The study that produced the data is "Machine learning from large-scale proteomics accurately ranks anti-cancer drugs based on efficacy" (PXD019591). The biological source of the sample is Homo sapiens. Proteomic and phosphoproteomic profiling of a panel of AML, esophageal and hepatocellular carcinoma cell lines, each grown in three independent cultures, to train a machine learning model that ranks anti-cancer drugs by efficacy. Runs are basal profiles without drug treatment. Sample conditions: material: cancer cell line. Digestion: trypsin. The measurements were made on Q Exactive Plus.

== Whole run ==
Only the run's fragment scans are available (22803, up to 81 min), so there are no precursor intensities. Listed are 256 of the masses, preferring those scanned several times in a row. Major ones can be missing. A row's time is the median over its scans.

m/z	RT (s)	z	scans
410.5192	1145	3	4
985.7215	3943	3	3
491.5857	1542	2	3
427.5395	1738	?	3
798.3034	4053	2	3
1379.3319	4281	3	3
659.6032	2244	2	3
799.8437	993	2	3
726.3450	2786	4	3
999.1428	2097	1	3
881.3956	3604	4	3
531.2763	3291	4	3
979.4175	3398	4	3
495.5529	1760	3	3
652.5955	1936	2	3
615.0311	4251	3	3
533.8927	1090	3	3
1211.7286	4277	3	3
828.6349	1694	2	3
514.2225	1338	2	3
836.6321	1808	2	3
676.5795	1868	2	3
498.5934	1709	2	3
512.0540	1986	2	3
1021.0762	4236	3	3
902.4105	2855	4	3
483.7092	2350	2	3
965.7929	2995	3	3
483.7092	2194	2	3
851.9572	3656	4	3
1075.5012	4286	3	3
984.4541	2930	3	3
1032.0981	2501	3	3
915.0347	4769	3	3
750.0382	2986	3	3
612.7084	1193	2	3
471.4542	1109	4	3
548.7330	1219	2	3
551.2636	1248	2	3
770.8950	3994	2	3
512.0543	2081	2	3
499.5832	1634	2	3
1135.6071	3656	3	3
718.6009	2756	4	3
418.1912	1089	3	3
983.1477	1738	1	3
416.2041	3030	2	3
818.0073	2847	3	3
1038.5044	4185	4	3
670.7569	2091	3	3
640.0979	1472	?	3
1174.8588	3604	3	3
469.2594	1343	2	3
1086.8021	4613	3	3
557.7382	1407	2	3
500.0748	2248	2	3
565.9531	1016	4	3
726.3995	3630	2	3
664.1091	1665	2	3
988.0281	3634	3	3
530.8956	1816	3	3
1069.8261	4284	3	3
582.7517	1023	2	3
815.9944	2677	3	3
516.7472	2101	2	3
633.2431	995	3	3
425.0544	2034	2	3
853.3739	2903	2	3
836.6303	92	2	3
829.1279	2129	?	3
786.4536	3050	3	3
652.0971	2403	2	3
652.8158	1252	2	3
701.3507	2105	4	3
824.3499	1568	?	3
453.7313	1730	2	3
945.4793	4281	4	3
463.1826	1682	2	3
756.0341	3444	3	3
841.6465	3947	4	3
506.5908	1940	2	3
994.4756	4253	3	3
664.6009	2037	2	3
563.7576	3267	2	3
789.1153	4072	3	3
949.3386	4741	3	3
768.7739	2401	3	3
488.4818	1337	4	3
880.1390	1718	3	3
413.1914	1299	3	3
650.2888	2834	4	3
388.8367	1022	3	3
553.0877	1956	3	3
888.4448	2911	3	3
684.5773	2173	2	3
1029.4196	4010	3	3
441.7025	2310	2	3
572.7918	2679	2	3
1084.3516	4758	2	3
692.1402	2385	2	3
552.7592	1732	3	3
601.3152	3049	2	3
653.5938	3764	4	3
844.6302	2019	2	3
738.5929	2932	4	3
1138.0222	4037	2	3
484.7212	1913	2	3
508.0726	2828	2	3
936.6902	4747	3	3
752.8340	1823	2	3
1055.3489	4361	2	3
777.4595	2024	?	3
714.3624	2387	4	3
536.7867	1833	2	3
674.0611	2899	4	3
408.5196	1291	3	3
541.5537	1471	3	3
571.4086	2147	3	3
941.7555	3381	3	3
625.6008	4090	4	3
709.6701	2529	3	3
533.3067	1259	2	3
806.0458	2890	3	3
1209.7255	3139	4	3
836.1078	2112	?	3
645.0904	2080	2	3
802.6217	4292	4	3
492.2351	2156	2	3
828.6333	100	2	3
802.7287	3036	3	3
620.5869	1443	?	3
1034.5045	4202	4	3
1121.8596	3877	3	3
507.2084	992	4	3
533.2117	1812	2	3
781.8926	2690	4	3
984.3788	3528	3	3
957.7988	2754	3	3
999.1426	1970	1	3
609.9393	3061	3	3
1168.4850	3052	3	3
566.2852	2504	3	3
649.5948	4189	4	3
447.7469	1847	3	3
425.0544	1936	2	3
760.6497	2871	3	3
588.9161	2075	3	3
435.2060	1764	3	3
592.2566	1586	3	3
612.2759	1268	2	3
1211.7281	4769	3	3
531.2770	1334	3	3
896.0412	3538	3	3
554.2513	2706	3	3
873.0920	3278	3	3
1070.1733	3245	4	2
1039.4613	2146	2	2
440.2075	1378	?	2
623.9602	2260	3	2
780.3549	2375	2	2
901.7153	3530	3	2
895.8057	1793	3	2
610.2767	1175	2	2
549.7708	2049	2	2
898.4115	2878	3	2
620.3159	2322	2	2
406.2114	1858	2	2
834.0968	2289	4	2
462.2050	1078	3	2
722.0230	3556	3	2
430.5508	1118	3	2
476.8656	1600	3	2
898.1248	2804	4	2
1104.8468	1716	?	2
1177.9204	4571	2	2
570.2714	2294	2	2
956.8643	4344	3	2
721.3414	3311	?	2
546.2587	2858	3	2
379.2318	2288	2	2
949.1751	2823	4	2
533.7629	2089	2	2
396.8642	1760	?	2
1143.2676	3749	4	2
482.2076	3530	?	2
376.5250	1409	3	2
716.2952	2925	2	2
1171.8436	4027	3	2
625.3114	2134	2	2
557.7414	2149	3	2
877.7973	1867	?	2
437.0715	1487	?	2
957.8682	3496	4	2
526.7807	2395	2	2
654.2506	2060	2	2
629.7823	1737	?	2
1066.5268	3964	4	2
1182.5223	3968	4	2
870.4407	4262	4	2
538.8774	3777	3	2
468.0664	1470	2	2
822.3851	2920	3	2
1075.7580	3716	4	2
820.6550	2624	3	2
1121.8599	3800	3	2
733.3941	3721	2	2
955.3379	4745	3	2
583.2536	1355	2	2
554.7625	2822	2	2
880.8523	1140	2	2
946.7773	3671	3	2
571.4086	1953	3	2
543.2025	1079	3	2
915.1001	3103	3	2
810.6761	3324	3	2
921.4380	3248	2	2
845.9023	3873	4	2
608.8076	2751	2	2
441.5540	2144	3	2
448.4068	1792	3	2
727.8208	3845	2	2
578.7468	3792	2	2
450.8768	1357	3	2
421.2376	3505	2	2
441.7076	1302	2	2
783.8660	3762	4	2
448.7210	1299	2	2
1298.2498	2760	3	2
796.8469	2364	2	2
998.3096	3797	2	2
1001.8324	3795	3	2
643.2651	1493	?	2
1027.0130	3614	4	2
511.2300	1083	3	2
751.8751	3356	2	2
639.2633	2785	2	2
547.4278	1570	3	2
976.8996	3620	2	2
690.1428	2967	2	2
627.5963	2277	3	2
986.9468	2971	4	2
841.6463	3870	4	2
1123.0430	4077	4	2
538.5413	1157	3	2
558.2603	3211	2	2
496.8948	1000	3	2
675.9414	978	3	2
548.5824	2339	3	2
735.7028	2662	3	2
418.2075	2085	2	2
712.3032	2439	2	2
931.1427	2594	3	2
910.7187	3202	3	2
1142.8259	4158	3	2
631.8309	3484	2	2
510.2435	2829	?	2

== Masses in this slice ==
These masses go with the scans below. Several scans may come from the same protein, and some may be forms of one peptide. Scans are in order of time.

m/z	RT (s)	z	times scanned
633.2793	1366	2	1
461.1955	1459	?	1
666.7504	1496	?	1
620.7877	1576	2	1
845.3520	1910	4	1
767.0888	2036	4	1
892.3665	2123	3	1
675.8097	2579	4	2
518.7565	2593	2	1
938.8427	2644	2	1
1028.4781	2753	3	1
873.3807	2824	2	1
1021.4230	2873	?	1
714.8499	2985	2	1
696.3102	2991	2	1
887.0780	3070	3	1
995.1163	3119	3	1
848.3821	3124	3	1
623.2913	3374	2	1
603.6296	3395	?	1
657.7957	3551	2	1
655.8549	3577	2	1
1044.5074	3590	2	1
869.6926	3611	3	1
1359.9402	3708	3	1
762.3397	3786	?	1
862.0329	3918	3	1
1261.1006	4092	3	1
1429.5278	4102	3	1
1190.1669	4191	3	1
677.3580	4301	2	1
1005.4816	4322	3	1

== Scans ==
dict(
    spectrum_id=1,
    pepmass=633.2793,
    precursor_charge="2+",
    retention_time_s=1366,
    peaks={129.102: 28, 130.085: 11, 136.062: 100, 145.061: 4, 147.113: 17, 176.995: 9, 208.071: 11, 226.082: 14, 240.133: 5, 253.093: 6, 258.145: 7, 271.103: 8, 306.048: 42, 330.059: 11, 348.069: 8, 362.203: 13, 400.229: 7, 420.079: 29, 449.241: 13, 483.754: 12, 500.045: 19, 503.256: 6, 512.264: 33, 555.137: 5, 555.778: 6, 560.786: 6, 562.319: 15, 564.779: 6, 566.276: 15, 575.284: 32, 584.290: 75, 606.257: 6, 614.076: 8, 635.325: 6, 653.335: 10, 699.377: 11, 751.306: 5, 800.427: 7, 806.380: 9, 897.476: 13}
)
Rank 1: GSGS[Phospho]PTHSLSQK
P(correct): 0.99
Explained peaks: [(129.102, "y1-H2O"), (130.085, "y1-NH3"), (145.061, "b2"), (147.113, "y1"), (258.145, "y2-NH3"), (271.103, "b4-H3PO4"), (362.203, "y3"), (449.241, "y8²⁺"), (483.754, "y9-H3PO4²⁺"), (512.264, "y10-H3PO4²⁺"), (555.778, "y11-H3PO4²⁺"), (562.319, "y5"), (584.290, "prec-H3PO4²⁺"), (606.257, "b7-H3PO4"), (699.377, "y6"), (800.427, "y7"), (806.380, "b9-H3PO4"), (897.476, "y8")]

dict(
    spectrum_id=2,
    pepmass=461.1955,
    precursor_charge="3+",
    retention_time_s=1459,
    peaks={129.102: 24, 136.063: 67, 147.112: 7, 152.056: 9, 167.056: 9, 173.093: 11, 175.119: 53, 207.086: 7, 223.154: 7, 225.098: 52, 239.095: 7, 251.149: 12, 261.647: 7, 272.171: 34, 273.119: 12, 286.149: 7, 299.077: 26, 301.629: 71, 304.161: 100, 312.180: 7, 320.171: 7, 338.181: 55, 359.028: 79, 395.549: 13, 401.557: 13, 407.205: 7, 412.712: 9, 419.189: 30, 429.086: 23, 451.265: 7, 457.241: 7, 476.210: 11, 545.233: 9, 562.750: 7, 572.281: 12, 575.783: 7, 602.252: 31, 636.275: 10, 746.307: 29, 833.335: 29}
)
Rank 1: ISHLSGSGS[Phospho]GDER
P(correct): 0.98
Explained peaks: [(175.119, "y1"), (207.086, "internal SH-H2O"), (223.154, "internal HL-CO"), (225.098, "internal SH"), (251.149, "internal HL"), (273.119, "y5-H3PO4²⁺"), (286.149, "y2-H2O"), (301.629, "y6-H3PO4²⁺"), (304.161, "y2"), (320.171, "b3-H2O"), (338.181, "b3"), (419.189, "y3"), (451.265, "b4"), (476.210, "y4"), (545.233, "y5-H3PO4"), (602.252, "y6-H3PO4"), (746.307, "y8-H3PO4"), (833.335, "y9-H3PO4")]

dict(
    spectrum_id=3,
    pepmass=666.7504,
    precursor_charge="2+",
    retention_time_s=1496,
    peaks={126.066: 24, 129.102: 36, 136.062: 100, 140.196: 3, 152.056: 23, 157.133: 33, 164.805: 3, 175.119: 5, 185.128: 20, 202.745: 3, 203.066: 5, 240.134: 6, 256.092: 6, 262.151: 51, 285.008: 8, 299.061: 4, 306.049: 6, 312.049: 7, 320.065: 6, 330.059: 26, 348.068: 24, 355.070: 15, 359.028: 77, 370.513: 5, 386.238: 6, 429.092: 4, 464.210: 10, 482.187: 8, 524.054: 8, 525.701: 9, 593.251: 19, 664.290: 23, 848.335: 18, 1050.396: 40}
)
Rank 1: LASDS[Phospho]DAESDSR
P(correct): 0.98
Explained peaks: [(157.133, "a2"), (175.119, "y1"), (185.128, "b2"), (262.151, "y2"), (464.210, "y4"), (482.187, "y9-H3PO4²⁺"), (525.701, "y10-H3PO4²⁺"), (593.251, "y5"), (664.290, "y6"), (848.335, "y8-H3PO4"), (1050.396, "y10-H3PO4")]

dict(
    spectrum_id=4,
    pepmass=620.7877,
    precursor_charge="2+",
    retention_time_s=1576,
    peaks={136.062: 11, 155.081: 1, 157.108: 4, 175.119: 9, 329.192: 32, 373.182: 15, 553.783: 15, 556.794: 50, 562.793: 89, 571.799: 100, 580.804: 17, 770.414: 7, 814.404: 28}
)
Rank 1: RTDALTSS[Phospho]PGR
P(correct): 0.75
Alternative assignments: RTDALTS[Phospho]SPGR (prob. 0.10); RTDALT[Phospho]SSPGR (prob. 0.05)
Explained peaks, taking the likeliest candidate: [(155.081, "internal PG"), (157.108, "y1-H2O"), (175.119, "y1"), (329.192, "y3"), (373.182, "b3"), (571.799, "prec-H3PO4²⁺"), (770.414, "y8-H3PO4"), (814.404, "b8-H3PO4")]

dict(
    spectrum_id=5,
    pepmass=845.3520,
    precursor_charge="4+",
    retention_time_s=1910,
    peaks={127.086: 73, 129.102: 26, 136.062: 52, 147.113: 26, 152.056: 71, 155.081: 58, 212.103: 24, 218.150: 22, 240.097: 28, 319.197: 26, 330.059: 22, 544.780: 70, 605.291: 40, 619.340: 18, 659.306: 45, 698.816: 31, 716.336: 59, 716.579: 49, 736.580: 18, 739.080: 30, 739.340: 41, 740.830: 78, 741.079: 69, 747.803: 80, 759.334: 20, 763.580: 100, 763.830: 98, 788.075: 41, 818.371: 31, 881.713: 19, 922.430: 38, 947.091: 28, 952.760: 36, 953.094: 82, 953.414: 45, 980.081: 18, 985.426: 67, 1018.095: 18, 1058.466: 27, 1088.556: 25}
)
Rank 1: AT[Phospho]GPPSQNSNIGTGRGSEGDC[Carbamidomethyl]S[Phospho]PEDKNSVTAK
P(correct): 0.20
Alternative assignments: ATGPPSQNSNIGTGRGS[Phospho]EGDC[Carbamidomethyl]S[Phospho]PEDKNSVTAK (prob. 0.20); ATGPPSQNS[Phospho]NIGTGRGSEGDC[Carbamidomethyl]S[Phospho]PEDKNSVTAK (prob. 0.15); ATGPPS[Phospho]QNSNIGTGRGSEGDC[Carbamidomethyl]S[Phospho]PEDKNSVTAK (prob. 0.15)
Explained peaks, taking the likeliest candidate: [(129.102, "y1-H2O"), (147.113, "y1"), (155.081, "b2-H3PO4"), (212.103, "b3-H3PO4"), (218.150, "y2"), (319.197, "y3"), (544.780, "y10²⁺"), (619.340, "y6"), (659.306, "y12-H3PO4²⁺"), (1088.556, "y10")]

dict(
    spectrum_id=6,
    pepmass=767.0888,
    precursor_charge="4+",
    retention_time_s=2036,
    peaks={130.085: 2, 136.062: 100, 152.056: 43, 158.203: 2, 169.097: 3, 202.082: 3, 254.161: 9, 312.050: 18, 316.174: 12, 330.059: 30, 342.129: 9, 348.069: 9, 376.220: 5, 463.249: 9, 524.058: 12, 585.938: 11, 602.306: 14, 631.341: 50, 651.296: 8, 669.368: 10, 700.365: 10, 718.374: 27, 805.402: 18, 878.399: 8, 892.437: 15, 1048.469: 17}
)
Rank 1: RPT[Phospho]PTFHSSRTS[Phospho]LAGDTSNSSSPASTGAK
P(correct): 0.10
Alternative assignments: RPT[Phospho]PTFHS[Phospho]SRTSLAGDTSNSSSPASTGAK (prob. 0.10); RPT[Phospho]PTFHSS[Phospho]RTSLAGDTSNSSSPASTGAK (prob. 0.10); RPT[Phospho]PTFHSSRTSLAGDTS[Phospho]NSSSPASTGAK (prob. 0.10)
Explained peaks, taking the likeliest candidate: [(130.085, "y1-NH3"), (254.161, "b2"), (316.174, "y7²⁺"), (376.220, "y4"), (463.249, "y5"), (631.341, "y7"), (700.365, "y8-H2O"), (718.374, "y8"), (805.402, "y9"), (892.437, "y10")]

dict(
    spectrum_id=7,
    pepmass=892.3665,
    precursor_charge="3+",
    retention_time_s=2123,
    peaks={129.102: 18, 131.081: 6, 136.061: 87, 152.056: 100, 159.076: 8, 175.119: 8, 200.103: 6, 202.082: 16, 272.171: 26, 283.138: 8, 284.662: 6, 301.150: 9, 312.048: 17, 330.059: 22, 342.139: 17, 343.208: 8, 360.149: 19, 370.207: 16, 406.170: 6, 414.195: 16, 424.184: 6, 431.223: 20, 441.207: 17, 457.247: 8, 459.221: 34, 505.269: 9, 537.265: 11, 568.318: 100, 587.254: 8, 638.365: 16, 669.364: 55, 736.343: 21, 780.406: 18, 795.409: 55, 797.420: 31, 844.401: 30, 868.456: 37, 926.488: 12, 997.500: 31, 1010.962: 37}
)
Rank 1: SASNVPS[Phospho]GKS[Phospho]TDEEEEAQTPQAPR
P(correct): 0.40
Alternative assignments: SASNVPS[Phospho]GKST[Phospho]DEEEEAQTPQAPR (prob. 0.20); SASNVPSGKS[Phospho]T[Phospho]DEEEEAQTPQAPR (prob. 0.20)
Explained peaks, taking the likeliest candidate: [(131.081, "a2"), (159.076, "b2"), (175.119, "y1"), (200.103, "internal AQ"), (202.082, "internal SN"), (272.171, "y2"), (283.138, "internal SNV-H2O"), (284.662, "y5²⁺"), (301.150, "internal SNV"), (342.139, "b4-H2O"), (343.208, "y3"), (360.149, "b4"), (431.223, "a5"), (441.207, "b5-H2O"), (459.221, "b5"), (568.318, "y5"), (669.364, "y6"), (797.420, "y7"), (868.456, "y8"), (997.500, "y9")]

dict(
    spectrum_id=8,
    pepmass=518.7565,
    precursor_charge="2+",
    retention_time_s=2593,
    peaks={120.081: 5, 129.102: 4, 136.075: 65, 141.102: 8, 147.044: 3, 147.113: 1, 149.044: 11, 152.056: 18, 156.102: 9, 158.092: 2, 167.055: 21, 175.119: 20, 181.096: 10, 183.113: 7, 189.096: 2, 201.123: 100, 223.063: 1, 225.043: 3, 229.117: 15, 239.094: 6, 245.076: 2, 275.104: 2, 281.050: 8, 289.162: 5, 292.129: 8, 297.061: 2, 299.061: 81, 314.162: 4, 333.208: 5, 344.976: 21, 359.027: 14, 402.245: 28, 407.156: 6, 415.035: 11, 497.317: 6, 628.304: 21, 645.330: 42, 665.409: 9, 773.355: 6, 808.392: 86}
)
Rank 1: DIYQDLNR
P(correct): 0.99
Explained peaks: [(136.075, "immonium Y"), (158.092, "y1-NH3"), (175.119, "y1"), (201.123, "a2"), (229.117, "b2"), (289.162, "y2"), (292.129, "internal YQ"), (314.162, "y5-H2O²⁺"), (402.245, "y3"), (407.156, "internal YQD"), (628.304, "y5-NH3"), (645.330, "y5"), (808.392, "y6")]

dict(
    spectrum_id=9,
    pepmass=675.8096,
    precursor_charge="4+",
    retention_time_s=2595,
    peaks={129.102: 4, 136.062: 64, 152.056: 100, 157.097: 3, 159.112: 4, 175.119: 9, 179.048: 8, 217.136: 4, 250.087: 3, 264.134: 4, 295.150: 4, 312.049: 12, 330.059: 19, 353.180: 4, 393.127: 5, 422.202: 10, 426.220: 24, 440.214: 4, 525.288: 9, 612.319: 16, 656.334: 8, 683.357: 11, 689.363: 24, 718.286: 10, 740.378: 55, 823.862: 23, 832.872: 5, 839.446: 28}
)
Rank 1: S[Phospho]RS[Phospho]PLDKDTYPPSASVVGASVGGHR
P(correct): 0.85
Explained peaks: [(129.102, "internal VG-CO"), (157.097, "internal VG"), (175.119, "y1"), (295.150, "y2-NH3"), (353.180, "internal PPSA"), (393.127, "b3-H3PO4"), (426.220, "y4"), (440.214, "internal PPSAS"), (525.288, "y5"), (612.319, "y6"), (683.357, "y7"), (689.363, "y15²⁺"), (718.286, "b6-H3PO4"), (740.378, "y8"), (832.872, "b15-H3PO4²⁺"), (839.446, "y9")]

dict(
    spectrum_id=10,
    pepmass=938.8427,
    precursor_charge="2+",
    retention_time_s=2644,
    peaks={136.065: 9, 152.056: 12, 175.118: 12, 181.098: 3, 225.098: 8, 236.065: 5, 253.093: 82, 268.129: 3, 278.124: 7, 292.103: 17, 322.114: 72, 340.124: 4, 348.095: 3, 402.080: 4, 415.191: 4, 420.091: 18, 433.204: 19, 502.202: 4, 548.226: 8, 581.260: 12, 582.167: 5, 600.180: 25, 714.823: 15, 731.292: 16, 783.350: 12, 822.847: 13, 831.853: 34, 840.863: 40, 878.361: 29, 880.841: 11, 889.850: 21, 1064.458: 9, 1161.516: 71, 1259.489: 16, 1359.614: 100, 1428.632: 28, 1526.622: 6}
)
Rank 1: DHS[Phospho]PTPSVFNS[Phospho]DEER
P(correct): 0.99
Explained peaks: [(175.118, "y1"), (225.098, "a2"), (253.093, "b2"), (322.114, "b3-H3PO4"), (402.080, "b3-H2O"), (415.191, "y3-H2O"), (420.091, "b3"), (433.204, "y3"), (548.226, "y4"), (581.260, "y10-H3PO4²⁺"), (600.180, "b5-H2O"), (731.292, "y6-H3PO4"), (878.361, "y7-H3PO4"), (889.850, "prec-H3PO4²⁺"), (1064.458, "y9-H3PO4"), (1161.516, "y10-H3PO4"), (1259.489, "y10"), (1359.614, "y12-H3PO4"), (1526.622, "y13-H3PO4")]

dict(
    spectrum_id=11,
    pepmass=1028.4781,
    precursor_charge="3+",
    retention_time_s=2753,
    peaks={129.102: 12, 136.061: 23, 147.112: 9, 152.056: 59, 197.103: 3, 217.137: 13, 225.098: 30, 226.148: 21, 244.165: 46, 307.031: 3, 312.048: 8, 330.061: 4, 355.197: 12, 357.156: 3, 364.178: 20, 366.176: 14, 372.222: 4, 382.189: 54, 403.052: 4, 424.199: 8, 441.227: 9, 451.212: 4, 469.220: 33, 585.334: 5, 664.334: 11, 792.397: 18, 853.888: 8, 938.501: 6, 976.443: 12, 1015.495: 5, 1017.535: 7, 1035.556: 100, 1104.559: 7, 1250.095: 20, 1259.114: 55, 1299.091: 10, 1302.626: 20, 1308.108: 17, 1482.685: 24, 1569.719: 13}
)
Rank 1: MIHSPQMSQFQSLTHQS[Phospho]PPQQNVQPK
P(correct): 0.85
Explained peaks: [(129.102, "y1-H2O"), (147.112, "y1"), (197.103, "internal HS-CO"), (217.137, "a2"), (225.098, "internal HS"), (244.165, "y2"), (355.197, "y3-NH3"), (357.156, "internal PQM"), (364.178, "b3-H2O"), (372.222, "y3"), (382.189, "b3"), (441.227, "a4"), (451.212, "b4-H2O"), (469.220, "b4"), (585.334, "y5"), (664.334, "internal PPQQNV"), (938.501, "y8"), (1035.556, "y9"), (1259.114, "y22-H3PO4²⁺"), (1299.091, "y22-H2O²⁺"), (1302.626, "y23-H3PO4²⁺"), (1308.108, "y22²⁺")]

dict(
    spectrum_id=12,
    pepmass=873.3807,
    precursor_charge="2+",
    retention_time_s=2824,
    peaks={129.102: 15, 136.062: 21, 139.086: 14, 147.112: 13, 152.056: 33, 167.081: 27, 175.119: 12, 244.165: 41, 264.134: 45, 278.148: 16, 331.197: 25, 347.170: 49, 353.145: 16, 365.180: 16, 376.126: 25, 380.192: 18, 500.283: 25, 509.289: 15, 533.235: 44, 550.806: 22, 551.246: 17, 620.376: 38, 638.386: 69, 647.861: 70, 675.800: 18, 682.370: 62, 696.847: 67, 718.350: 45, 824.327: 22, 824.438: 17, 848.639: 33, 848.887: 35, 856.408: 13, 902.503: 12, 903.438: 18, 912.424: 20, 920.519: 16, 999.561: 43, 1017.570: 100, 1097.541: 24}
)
Rank 1: GES[Phospho]PPTPPGQPPIS[Phospho]PK
P(correct): 0.90
Alternative assignments: GES[Phospho]PPT[Phospho]PPGQPPISPK (prob. 0.10)
Explained peaks, taking the likeliest candidate: [(129.102, "y1-H2O"), (147.112, "y1"), (244.165, "y2"), (353.145, "b4-H3PO4"), (380.192, "internal PPGQ"), (500.283, "y10-H3PO4²⁺"), (550.806, "y11-H3PO4²⁺"), (551.246, "b6-H3PO4"), (620.376, "y6-H3PO4"), (647.861, "y13-H3PO4²⁺"), (696.847, "y13²⁺"), (718.350, "y6"), (902.503, "y9-H3PO4"), (903.438, "y8"), (999.561, "y10-H3PO4"), (1097.541, "y10")]

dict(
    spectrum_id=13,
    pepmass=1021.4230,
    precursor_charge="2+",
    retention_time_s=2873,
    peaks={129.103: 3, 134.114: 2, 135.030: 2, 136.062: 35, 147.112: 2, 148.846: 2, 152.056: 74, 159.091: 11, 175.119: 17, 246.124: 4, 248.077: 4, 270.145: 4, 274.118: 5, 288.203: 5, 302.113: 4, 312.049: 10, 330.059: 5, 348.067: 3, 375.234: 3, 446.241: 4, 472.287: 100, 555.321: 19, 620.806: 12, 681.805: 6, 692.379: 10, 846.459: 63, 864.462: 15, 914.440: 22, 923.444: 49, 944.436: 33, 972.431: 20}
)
Rank 1: LSSWDQAET[Phospho]PGHT[Phospho]PSLR
P(correct): 0.60
Alternative assignments: LSS[Phospho]WDQAETPGHT[Phospho]PSLR (prob. 0.15); LS[Phospho]SWDQAETPGHT[Phospho]PSLR (prob. 0.10)
Explained peaks, taking the likeliest candidate: [(159.091, "immonium W"), (175.119, "y1"), (246.124, "internal SW-CO"), (270.145, "b3-H2O"), (274.118, "internal SW"), (288.203, "y2"), (302.113, "internal WD"), (375.234, "y3"), (472.287, "y4"), (555.321, "y5-H3PO4"), (692.379, "y6-H3PO4"), (846.459, "y8-H3PO4"), (944.436, "y8"), (972.431, "prec-H3PO4²⁺")]

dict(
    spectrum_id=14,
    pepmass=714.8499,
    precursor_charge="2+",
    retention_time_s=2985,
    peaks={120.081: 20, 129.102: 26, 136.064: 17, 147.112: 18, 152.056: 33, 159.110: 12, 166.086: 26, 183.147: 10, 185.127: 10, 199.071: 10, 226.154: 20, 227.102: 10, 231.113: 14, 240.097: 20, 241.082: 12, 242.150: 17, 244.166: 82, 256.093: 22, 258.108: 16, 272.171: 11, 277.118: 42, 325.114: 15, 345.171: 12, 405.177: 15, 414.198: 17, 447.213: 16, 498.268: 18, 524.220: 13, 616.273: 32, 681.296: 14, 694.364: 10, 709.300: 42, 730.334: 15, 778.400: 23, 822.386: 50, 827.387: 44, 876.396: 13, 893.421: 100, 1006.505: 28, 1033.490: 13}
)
Rank 1: no peptide assigned

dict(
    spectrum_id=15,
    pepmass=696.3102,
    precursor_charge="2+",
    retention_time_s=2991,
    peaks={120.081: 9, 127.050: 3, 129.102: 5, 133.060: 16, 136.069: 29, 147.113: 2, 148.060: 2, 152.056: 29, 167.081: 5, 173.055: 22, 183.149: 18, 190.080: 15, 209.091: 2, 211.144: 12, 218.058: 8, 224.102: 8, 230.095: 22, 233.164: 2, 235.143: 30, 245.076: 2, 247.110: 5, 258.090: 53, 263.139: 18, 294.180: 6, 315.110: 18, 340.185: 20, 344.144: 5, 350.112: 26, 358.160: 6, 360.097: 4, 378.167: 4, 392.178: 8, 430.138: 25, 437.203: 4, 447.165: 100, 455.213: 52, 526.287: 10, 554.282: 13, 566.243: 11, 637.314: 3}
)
Rank 1: unknown

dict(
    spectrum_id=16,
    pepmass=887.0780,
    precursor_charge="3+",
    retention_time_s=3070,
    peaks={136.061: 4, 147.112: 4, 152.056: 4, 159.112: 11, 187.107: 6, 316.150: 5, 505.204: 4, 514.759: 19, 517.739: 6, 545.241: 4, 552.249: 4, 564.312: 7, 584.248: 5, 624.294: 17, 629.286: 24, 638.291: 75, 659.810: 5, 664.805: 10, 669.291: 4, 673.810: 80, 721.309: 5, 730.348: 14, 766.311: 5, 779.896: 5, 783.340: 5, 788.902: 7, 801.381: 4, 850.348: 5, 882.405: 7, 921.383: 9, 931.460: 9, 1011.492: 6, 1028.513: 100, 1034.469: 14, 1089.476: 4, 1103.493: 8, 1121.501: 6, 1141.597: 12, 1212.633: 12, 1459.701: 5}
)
Rank 1: unidentified

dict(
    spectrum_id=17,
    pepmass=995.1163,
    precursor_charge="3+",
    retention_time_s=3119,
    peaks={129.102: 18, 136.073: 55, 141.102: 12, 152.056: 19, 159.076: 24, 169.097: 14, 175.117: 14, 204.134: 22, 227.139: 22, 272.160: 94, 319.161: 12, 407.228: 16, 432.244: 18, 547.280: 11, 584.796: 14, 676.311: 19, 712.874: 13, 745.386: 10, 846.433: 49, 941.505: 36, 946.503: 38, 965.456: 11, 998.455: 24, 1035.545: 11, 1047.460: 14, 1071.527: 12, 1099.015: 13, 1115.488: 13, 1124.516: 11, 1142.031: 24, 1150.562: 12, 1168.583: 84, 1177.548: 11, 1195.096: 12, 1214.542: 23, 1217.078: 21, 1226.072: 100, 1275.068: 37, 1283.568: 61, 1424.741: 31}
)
Rank 1: TGLYPASTVC[Carbamidomethyl]PTREDS[Phospho]PPQAVEDLDGK
P(correct): 0.85
Alternative assignments: TGLYPASTVC[Carbamidomethyl]PT[Phospho]REDSPPQAVEDLDGK (prob. 0.10)
Explained peaks, taking the likeliest candidate: [(129.102, "y1-H2O"), (141.102, "internal PA-CO"), (159.076, "b2"), (169.097, "internal PA"), (204.134, "y2"), (272.160, "b3"), (319.161, "y3"), (432.244, "y4"), (547.280, "y5"), (584.796, "y11²⁺"), (676.311, "y6"), (998.455, "y18-H3PO4²⁺"), (1047.460, "y18²⁺"), (1071.527, "y10"), (1142.031, "y21-H3PO4²⁺"), (1150.562, "y11-H2O"), (1168.583, "y11"), (1177.548, "y22-H3PO4²⁺"), (1226.072, "y23-H3PO4²⁺"), (1275.068, "y23²⁺")]

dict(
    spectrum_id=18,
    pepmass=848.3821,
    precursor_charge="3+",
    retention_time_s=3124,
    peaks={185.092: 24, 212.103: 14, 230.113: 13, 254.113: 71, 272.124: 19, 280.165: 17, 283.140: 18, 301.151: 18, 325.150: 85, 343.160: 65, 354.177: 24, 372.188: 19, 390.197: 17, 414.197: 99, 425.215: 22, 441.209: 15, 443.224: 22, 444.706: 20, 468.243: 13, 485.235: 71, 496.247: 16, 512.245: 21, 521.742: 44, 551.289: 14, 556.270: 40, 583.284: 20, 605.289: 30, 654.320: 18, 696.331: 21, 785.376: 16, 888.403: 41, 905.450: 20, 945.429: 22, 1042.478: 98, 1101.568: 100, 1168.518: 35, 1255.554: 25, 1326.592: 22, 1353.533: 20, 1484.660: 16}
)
Rank 1: no confident match

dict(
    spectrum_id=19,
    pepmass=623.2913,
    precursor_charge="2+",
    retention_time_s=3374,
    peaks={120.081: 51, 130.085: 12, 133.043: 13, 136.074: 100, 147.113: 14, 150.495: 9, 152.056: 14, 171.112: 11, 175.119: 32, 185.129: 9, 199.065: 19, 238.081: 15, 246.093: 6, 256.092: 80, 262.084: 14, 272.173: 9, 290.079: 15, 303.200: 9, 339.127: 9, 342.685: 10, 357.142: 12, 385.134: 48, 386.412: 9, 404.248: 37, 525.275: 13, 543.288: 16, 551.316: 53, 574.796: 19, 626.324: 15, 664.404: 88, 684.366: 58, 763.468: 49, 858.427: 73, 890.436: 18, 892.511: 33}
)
Rank 1: S[Phospho]ADEVLFTGVK
P(correct): 0.99
Explained peaks: [(120.081, "immonium F"), (130.085, "y1-NH3"), (147.113, "y1"), (256.092, "b3-H3PO4"), (303.200, "y3"), (385.134, "b4-H3PO4"), (404.248, "y4"), (551.316, "y5"), (664.404, "y6"), (763.468, "y7"), (892.511, "y8")]

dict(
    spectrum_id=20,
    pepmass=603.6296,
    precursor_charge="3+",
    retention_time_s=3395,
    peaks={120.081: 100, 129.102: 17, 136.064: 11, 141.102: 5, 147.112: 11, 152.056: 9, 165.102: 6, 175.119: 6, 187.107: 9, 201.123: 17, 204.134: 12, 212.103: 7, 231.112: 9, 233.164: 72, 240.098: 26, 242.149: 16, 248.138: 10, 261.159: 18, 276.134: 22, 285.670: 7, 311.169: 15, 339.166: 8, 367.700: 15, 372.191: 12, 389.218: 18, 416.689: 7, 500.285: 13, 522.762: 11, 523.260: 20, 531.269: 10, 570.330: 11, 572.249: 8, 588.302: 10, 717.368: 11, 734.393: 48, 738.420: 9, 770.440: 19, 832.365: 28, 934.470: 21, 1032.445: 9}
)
Rank 1: LFQFLQAEPHNS[Phospho]LGK
P(correct): 0.99
Explained peaks: [(120.081, "immonium F"), (129.102, "y1-H2O"), (147.112, "y1"), (187.107, "y2-NH3"), (204.134, "y2"), (233.164, "a2"), (242.149, "internal LQ"), (248.138, "internal FQ-CO"), (261.159, "b2"), (276.134, "internal FQ"), (367.700, "y7-H3PO4²⁺"), (372.191, "b3-NH3"), (389.218, "b3"), (416.689, "y7²⁺"), (500.285, "y5-H3PO4"), (572.249, "y10-NH3²⁺"), (588.302, "y11-H3PO4²⁺"), (734.393, "y7-H3PO4"), (832.365, "y7"), (934.470, "y9-H3PO4"), (1032.445, "y9")]

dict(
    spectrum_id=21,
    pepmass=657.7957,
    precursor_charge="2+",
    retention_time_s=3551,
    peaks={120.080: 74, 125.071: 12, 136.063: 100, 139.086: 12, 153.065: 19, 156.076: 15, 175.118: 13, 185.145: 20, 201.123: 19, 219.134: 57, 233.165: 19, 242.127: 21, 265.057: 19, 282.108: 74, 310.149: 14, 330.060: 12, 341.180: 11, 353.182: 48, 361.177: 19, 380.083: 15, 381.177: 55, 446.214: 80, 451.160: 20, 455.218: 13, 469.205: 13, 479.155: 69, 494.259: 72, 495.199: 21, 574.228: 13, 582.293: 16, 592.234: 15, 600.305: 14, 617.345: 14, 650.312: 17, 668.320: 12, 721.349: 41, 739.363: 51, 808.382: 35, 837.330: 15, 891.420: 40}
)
Rank 1: S[Phospho]PDVISSASTALS
P(correct): 0.99
Explained peaks: [(201.123, "y2-H2O"), (219.134, "y2"), (265.057, "b2"), (282.108, "b3-H3PO4"), (380.083, "b3"), (381.177, "b4-H3PO4"), (451.160, "a4"), (479.155, "b4"), (494.259, "b5-H3PO4"), (574.228, "b5-H2O"), (592.234, "b5"), (668.320, "b7-H3PO4"), (739.363, "b8-H3PO4"), (837.330, "b8")]

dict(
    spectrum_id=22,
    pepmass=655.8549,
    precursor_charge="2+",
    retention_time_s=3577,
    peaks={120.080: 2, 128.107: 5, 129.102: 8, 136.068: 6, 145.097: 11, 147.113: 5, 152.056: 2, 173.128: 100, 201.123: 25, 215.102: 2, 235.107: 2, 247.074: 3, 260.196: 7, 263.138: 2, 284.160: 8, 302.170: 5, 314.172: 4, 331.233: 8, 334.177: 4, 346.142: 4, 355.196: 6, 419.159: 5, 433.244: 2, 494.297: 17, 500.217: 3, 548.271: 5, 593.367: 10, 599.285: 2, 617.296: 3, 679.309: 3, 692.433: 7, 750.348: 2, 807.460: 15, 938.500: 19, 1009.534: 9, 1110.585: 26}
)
Rank 1: TVTAMDVVYALK
P(correct): 0.99
Explained peaks: [(129.102, "y1-H2O"), (147.113, "y1"), (173.128, "a2"), (201.123, "b2"), (215.102, "internal DV"), (235.107, "internal YA"), (247.074, "internal MD"), (260.196, "y2"), (263.138, "internal VY"), (284.160, "b3-H2O"), (302.170, "b3"), (314.172, "internal DVV"), (331.233, "y3"), (334.177, "internal VYA"), (346.142, "internal MDV"), (355.196, "b4-H2O"), (419.159, "internal TAMD"), (433.244, "internal VVYA"), (494.297, "y4"), (593.367, "y5"), (692.433, "y6"), (807.460, "y7"), (938.500, "y8"), (1009.534, "y9"), (1110.585, "y10")]

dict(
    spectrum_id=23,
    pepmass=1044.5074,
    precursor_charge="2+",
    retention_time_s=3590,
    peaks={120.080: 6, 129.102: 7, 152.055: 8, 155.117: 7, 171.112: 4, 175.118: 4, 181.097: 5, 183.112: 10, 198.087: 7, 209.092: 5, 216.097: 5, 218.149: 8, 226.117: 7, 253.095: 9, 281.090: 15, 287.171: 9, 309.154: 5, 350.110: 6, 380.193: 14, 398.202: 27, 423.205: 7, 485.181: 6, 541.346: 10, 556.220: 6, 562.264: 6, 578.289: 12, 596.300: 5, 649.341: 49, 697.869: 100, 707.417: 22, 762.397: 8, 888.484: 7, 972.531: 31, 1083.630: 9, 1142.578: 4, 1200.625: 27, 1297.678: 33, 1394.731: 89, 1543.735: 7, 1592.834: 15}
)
Rank 1: S[Phospho]LSQPTPPPMPILSQSEAK
P(correct): 0.90
Explained peaks: [(129.102, "y1-H2O"), (183.112, "b2-H3PO4"), (198.087, "internal SQ-H2O"), (216.097, "internal SQ"), (218.149, "y2"), (226.117, "internal QP"), (253.095, "a2"), (281.090, "b2"), (350.110, "b3-H2O"), (398.202, "b4-H3PO4"), (423.205, "internal PPPM"), (596.300, "b6-H3PO4"), (649.341, "y12²⁺"), (697.869, "y13²⁺"), (762.397, "y7"), (972.531, "y9"), (1200.625, "y11"), (1297.678, "y12"), (1394.731, "y13"), (1592.834, "y15")]

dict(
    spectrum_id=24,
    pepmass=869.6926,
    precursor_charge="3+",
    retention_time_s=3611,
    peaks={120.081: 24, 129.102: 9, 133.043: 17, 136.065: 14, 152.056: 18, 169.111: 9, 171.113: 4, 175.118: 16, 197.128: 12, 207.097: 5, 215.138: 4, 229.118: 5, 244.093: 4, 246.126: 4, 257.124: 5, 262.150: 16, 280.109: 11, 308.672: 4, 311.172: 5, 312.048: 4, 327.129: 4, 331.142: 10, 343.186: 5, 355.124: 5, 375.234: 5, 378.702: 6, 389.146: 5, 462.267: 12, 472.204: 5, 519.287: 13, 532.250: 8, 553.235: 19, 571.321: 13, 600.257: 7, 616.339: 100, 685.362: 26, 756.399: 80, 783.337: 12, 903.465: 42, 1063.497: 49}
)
Rank 1: VEDGAQQC[Carbamidomethyl]LDC[Carbamidomethyl]GLC[Carbamidomethyl]FAS[Phospho]PGSLSR
P(correct): 0.99
Explained peaks: [(120.081, "immonium F"), (133.043, "immonium C(cam)"), (171.113, "internal GL"), (175.118, "y1"), (229.118, "b2"), (244.093, "internal DGA"), (257.124, "internal QQ"), (262.150, "y2"), (308.672, "y6²⁺"), (331.142, "internal C[Carbamidomethyl]GL"), (343.186, "y7-H3PO4²⁺"), (375.234, "y3"), (378.702, "y8-H3PO4²⁺"), (389.146, "internal C[Carbamidomethyl]LD"), (462.267, "y4"), (472.204, "b5"), (519.287, "y5"), (532.250, "y10-H3PO4²⁺"), (600.257, "b6"), (616.339, "y6"), (685.362, "y7-H3PO4"), (756.399, "y8-H3PO4"), (783.337, "y7"), (903.465, "y9-H3PO4"), (1063.497, "y10-H3PO4")]

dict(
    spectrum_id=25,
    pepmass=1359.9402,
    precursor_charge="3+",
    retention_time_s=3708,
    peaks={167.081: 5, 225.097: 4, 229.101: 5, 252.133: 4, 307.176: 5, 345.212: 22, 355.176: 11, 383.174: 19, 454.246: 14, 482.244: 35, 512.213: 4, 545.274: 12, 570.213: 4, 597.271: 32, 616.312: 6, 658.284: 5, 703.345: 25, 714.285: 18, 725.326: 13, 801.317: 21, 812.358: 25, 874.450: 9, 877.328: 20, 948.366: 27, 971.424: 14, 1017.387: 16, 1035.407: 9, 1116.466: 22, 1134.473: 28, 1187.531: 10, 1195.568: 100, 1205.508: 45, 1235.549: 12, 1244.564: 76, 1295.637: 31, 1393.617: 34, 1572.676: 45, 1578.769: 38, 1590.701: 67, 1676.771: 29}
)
Rank 1: HSSEESGYASVAGQSLPGPMVDQSPSVSTSFGLSAMS[Phospho]PTK
P(correct): 0.90
Explained peaks: [(225.097, "b2"), (229.101, "internal PM"), (252.133, "internal PGP"), (345.212, "y3"), (383.174, "internal PGPM"), (482.244, "internal PGPMV"), (512.213, "y4"), (545.274, "y5-H3PO4"), (570.213, "b5"), (597.271, "internal PGPMVD"), (616.312, "y6-H3PO4"), (658.284, "internal PMVDQS"), (703.345, "y7-H3PO4"), (714.285, "y6"), (801.317, "y7"), (877.328, "b8"), (948.366, "b9"), (971.424, "y9"), (1017.387, "b10-H2O"), (1035.407, "b10"), (1116.466, "b11-H2O"), (1134.473, "b11"), (1187.531, "y11-H2O"), (1195.568, "y24-H3PO4²⁺"), (1205.508, "b12"), (1235.549, "y24-H2O²⁺"), (1244.564, "y24²⁺"), (1295.637, "y13-H3PO4"), (1393.617, "y13"), (1572.676, "b16-H2O"), (1578.769, "y16-H3PO4"), (1590.701, "b16"), (1676.771, "y16")]

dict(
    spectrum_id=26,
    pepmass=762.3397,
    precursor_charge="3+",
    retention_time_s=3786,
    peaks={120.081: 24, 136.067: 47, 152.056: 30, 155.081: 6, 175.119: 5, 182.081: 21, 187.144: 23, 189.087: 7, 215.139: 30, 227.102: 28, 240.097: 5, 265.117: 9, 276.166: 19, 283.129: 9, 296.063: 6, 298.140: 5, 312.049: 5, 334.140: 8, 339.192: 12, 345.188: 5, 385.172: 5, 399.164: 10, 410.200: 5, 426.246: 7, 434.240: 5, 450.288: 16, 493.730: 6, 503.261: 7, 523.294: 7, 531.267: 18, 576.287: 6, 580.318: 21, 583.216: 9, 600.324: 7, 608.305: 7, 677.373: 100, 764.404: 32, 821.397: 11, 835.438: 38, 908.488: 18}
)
Rank 1: TLLPWDSDES[Phospho]PEASPGPPGPR
P(correct): 0.75
Alternative assignments: TLLPWDS[Phospho]DESPEASPGPPGPR (prob. 0.10)
Explained peaks, taking the likeliest candidate: [(155.081, "internal PG"), (175.119, "y1"), (187.144, "a2"), (215.139, "b2"), (227.102, "internal PE"), (298.140, "internal PEA"), (339.192, "y7²⁺"), (385.172, "internal PEAS"), (399.164, "internal PWD"), (426.246, "y4"), (503.261, "internal PGPPGP"), (523.294, "y5"), (531.267, "y11²⁺"), (580.318, "y6"), (677.373, "y7"), (764.404, "y8"), (835.438, "y9")]

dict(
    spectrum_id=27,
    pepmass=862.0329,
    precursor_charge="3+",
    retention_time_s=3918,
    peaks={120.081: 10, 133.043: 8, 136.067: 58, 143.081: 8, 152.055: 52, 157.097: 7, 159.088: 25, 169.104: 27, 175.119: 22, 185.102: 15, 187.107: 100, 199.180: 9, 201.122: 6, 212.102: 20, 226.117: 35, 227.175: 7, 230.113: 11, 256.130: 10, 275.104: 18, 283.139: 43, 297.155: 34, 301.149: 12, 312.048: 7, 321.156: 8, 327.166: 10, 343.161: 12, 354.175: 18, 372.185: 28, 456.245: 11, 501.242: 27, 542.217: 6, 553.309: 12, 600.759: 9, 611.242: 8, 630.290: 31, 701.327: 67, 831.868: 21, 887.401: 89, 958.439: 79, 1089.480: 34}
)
Rank 1: AASAAPQASS[Phospho]PPDYTMAWAEYYR
P(correct): 0.75
Alternative assignments: AASAAPQAS[Phospho]SPPDYTMAWAEYYR (prob. 0.20)
Explained peaks, taking the likeliest candidate: [(143.081, "b2"), (175.119, "y1"), (212.102, "b3-H2O"), (226.117, "internal PQ"), (230.113, "b3"), (283.139, "b4-H2O"), (297.155, "internal APQ"), (301.149, "b4"), (321.156, "y2-NH3"), (327.166, "internal SAAP"), (354.175, "b5-H2O"), (372.185, "b5"), (501.242, "y3"), (630.290, "y4"), (701.327, "y5"), (831.868, "y13²⁺"), (887.401, "y6"), (958.439, "y7"), (1089.480, "y8")]

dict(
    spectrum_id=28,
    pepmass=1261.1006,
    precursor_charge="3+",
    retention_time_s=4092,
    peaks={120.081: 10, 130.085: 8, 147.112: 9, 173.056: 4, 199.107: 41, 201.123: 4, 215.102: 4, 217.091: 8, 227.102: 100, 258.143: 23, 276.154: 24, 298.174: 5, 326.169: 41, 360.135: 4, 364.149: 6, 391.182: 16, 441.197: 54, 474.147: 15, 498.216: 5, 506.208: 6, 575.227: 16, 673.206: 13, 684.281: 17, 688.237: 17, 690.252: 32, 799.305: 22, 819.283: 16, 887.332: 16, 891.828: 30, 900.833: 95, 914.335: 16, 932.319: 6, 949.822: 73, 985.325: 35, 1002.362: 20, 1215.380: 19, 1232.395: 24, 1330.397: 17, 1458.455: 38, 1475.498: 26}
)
Rank 1: FSEMMNNMGGDEDVDLPEVDGADDDS[Phospho]QDS[Phospho]DDEK
P(correct): 0.90
Explained peaks: [(120.081, "immonium F"), (130.085, "y1-NH3"), (147.112, "y1"), (258.143, "y2-H2O"), (276.154, "y2"), (326.169, "internal DLP"), (360.135, "internal MNN"), (364.149, "b3"), (391.182, "y3"), (441.197, "internal PEVD"), (498.216, "internal PEVDG"), (506.208, "y4"), (575.227, "y5-H3PO4"), (673.206, "y5"), (690.252, "y6-H3PO4"), (949.822, "y17-H3PO4²⁺"), (1330.397, "y11-H3PO4"), (1458.455, "y13-H3PO4")]

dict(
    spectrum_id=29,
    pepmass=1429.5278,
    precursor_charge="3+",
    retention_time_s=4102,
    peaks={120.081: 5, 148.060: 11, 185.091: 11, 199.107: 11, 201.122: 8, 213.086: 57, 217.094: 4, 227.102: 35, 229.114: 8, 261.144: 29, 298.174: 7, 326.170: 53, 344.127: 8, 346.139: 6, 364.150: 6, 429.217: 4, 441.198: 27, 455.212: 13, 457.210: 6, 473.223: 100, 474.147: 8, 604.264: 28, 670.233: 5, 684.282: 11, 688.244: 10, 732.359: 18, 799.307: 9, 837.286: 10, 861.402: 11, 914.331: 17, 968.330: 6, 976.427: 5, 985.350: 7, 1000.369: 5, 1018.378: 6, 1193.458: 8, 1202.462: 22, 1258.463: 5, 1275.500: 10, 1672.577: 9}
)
Rank 1: FSEMMNNMGGDEDVDLPEVDGADDDSQDS[Phospho]DDEKMPDLE
P(correct): 0.85
Explained peaks: [(120.081, "immonium F"), (148.060, "y1"), (185.091, "internal PD-CO"), (199.107, "internal PE-CO"), (213.086, "internal PD"), (217.094, "b2-H2O"), (227.102, "internal PE"), (261.144, "y2"), (326.170, "internal DLP"), (344.127, "internal MPD"), (346.139, "b3-H2O"), (364.150, "b3"), (441.198, "internal PEVD"), (455.212, "y4-H2O"), (457.210, "internal MPDL"), (473.223, "y4"), (604.264, "y5"), (732.359, "y6"), (837.286, "b7-NH3"), (861.402, "y7"), (968.330, "b8-NH3"), (976.427, "y8"), (985.350, "b8"), (1202.462, "y22-H3PO4²⁺"), (1258.463, "y10"), (1275.500, "y11-H3PO4"), (1672.577, "b15")]

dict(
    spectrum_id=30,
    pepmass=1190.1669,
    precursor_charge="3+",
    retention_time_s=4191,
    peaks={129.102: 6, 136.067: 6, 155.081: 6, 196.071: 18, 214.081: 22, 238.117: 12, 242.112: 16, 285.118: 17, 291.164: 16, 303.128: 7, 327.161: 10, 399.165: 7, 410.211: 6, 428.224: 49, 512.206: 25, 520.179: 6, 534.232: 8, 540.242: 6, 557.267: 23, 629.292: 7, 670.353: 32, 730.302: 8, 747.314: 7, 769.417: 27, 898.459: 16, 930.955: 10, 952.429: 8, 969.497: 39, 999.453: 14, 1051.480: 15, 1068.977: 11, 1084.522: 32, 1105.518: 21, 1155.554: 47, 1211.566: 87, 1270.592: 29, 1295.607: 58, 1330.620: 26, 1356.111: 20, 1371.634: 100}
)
Rank 1: ATSSS[Phospho]NPSS[Phospho]PAPDWYKDFVTDADAEVLEHSGK
P(correct): 0.15
Alternative assignments: ATSSSNPS[Phospho]S[Phospho]PAPDWYKDFVTDADAEVLEHSGK (prob. 0.10); ATS[Phospho]SSNPSS[Phospho]PAPDWYKDFVTDADAEVLEHSGK (prob. 0.10); AT[Phospho]SSSNPSS[Phospho]PAPDWYKDFVTDADAEVLEHSGK (prob. 0.10)
Explained peaks, taking the likeliest candidate: [(129.102, "y1-H2O"), (155.081, "b2-H2O"), (242.112, "b3-H2O"), (291.164, "y3"), (327.161, "y6-NH3²⁺"), (399.165, "internal PDW"), (410.211, "y4-H2O"), (428.224, "y4"), (520.179, "internal PSS[Phospho]PA"), (540.242, "y5-NH3"), (557.267, "y5"), (670.353, "y6"), (769.417, "y7"), (898.459, "y8"), (930.955, "y17²⁺"), (969.497, "y9"), (1084.522, "y10"), (1105.518, "y19²⁺"), (1155.554, "y11"), (1211.566, "y21²⁺"), (1270.592, "y12"), (1295.607, "y23²⁺"), (1371.634, "y13")]

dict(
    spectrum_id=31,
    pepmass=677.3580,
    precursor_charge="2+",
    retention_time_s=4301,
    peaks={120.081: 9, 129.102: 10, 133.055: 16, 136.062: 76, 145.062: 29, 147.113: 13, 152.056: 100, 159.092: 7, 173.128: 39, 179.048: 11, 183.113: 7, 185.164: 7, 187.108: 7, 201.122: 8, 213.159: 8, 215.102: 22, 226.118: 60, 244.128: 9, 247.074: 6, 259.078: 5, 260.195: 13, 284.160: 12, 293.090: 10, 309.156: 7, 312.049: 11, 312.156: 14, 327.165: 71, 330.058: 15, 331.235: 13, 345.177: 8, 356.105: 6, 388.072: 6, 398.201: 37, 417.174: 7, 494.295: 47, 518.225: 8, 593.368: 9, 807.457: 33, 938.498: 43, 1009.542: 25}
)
Against scan 22, this peptide measures about 43.01 Da heavier. The peaks in common include that scan's y1, y2, y3, y4, y5, y7, y8 and y9. Moved by the same mass: scan 22's b2 to 244.128, b3 to 345.177.
Rank 1: [Carbamyl]-TVTAMDVVYALK
P(correct): 0.90
Explained peaks: [(129.102, "y1-H2O"), (145.062, "b1"), (147.113, "y1"), (173.128, "internal VT-CO"), (183.113, "internal VT-H2O"), (187.108, "internal DV-CO"), (201.122, "internal VT"), (215.102, "internal DV"), (226.118, "b2-H2O"), (244.128, "b2"), (247.074, "internal MD"), (260.195, "y2"), (327.165, "b3-H2O"), (331.235, "y3"), (345.177, "b3"), (398.201, "b4-H2O"), (494.295, "y4"), (593.368, "y5"), (807.457, "y7"), (938.498, "y8"), (1009.542, "y9")]

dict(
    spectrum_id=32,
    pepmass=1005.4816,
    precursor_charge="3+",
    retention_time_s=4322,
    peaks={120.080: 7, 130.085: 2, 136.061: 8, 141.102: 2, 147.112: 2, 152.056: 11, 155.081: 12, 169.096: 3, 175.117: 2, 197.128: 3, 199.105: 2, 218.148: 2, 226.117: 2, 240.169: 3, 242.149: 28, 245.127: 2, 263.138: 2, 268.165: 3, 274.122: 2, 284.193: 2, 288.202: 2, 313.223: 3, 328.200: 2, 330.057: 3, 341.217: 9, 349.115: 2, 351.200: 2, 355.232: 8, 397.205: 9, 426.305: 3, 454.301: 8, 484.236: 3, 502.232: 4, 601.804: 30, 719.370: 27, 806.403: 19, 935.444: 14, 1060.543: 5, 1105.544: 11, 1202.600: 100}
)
Rank 1: AAVVLC[Carbamidomethyl]M[Oxidation]DVGFTMSNSIPGIESPFEQAK
P(correct): 0.45
Alternative assignments: AAVVLC[Carbamidomethyl]MDVGFTM[Oxidation]SNSIPGIESPFEQAK (prob. 0.45)
Explained peaks, taking the likeliest candidate: [(120.080, "immonium F"), (130.085, "y1-NH3"), (147.112, "y1"), (155.081, "internal PG"), (218.148, "y2"), (242.149, "b3"), (245.127, "internal PF"), (268.165, "internal IPG"), (274.122, "internal LC[Carbamidomethyl]"), (313.223, "a4"), (341.217, "b4"), (397.205, "internal PGIE"), (426.305, "a5"), (454.301, "b5"), (484.236, "internal PGIES"), (601.804, "y11²⁺"), (719.370, "y6"), (806.403, "y7"), (935.444, "y8"), (1105.544, "y10"), (1202.600, "y11")]

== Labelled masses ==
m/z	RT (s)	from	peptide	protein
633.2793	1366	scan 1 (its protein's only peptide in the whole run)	GSGS[Phospho]PTHSLSQK	PIMREG (rests on one peptide)
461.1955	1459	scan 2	ISHLSGSGS[Phospho]GDER	RBM15
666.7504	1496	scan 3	LASDS[Phospho]DAESDSR	MADD
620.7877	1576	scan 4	RTDALTSS[Phospho]PGR (site uncertain)	MCM2
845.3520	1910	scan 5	AT[Phospho]GPPSQNSNIGTGRGSEGDC[Carbamidomethyl]S[Phospho]PEDKNSVTAK (only a guess)	GPATCH8, if the peptide is right
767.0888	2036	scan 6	RPT[Phospho]PTFHSSRTS[Phospho]LAGDTSNSSSPASTGAK (only a guess)	MACF1, if the peptide is right
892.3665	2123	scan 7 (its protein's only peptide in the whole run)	SASNVPS[Phospho]GKS[Phospho]TDEEEEAQTPQAPR (site uncertain)	RCOR3 (rests on one peptide)
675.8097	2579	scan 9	S[Phospho]RS[Phospho]PLDKDTYPPSASVVGASVGGHR	RBM15
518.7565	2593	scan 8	DIYQDLNR	MSH2
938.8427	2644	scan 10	DHS[Phospho]PTPSVFNS[Phospho]DEER	FIP1L1
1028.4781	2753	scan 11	MIHSPQMSQFQSLTHQS[Phospho]PPQQNVQPK	BRD4
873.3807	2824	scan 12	GES[Phospho]PPTPPGQPPIS[Phospho]PK (site uncertain)	INPP5D
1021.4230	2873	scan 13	LSSWDQAET[Phospho]PGHT[Phospho]PSLR (site uncertain)	SF3B1
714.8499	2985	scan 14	not assigned	-
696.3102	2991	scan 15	not assigned	-
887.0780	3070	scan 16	not assigned	-
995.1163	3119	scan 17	TGLYPASTVC[Carbamidomethyl]PTREDS[Phospho]PPQAVEDLDGK (site uncertain)	GATA1
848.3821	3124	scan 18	not assigned	-
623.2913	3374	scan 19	S[Phospho]ADEVLFTGVK	SNX5
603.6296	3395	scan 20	LFQFLQAEPHNS[Phospho]LGK	EDC4
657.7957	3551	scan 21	S[Phospho]PDVISSASTALS	EDC4
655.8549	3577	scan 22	TVTAMDVVYALK	H4C1
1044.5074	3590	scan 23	S[Phospho]LSQPTPPPMPILSQSEAK	MACF1
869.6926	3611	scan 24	VEDGAQQC[Carbamidomethyl]LDC[Carbamidomethyl]GLC[Carbamidomethyl]FAS[Phospho]PGSLSR	ZNF687
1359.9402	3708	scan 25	HSSEESGYASVAGQSLPGPMVDQSPSVSTSFGLSAMS[Phospho]PTK	ZBTB16
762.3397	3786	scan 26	TLLPWDSDES[Phospho]PEASPGPPGPR (site uncertain)	KMT2B
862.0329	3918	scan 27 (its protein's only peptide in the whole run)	AASAAPQASS[Phospho]PPDYTMAWAEYYR (site uncertain)	FUBP3 (rests on one peptide)
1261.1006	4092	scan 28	FSEMMNNMGGDEDVDLPEVDGADDDS[Phospho]QDS[Phospho]DDEK	PTGES3
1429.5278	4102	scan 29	FSEMMNNMGGDEDVDLPEVDGADDDSQDS[Phospho]DDEKMPDLE	PTGES3
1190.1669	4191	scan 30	ATSSS[Phospho]NPSS[Phospho]PAPDWYKDFVTDADAEVLEHSGK (only a guess)	ATRX, if the peptide is right
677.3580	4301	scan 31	[Carbamyl]-TVTAMDVVYALK	H4C1
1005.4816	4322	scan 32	AAVVLC[Carbamidomethyl]M[Oxidation]DVGFTMSNSIPGIESPFEQAK (site uncertain)	XRCC5

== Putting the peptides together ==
- Scans 2 and 9: 2 peptides of RNA-binding protein 15 (RBM15, Q96T37). These scans cover residues 204-216 and 257-281 of its 977 residues.
- Scans 20 and 21: 2 peptides of Enhancer of mRNA-decapping protein 4 (EDC4, Q6P2E9). These scans cover residues 729-741 and 1369-1383 of its 1401 residues.
- Scans 28 and 29: 2 peptides of Prostaglandin E synthase 3 (PTGES3, Q15185). These scans cover residues 123-160 of its 160 residues.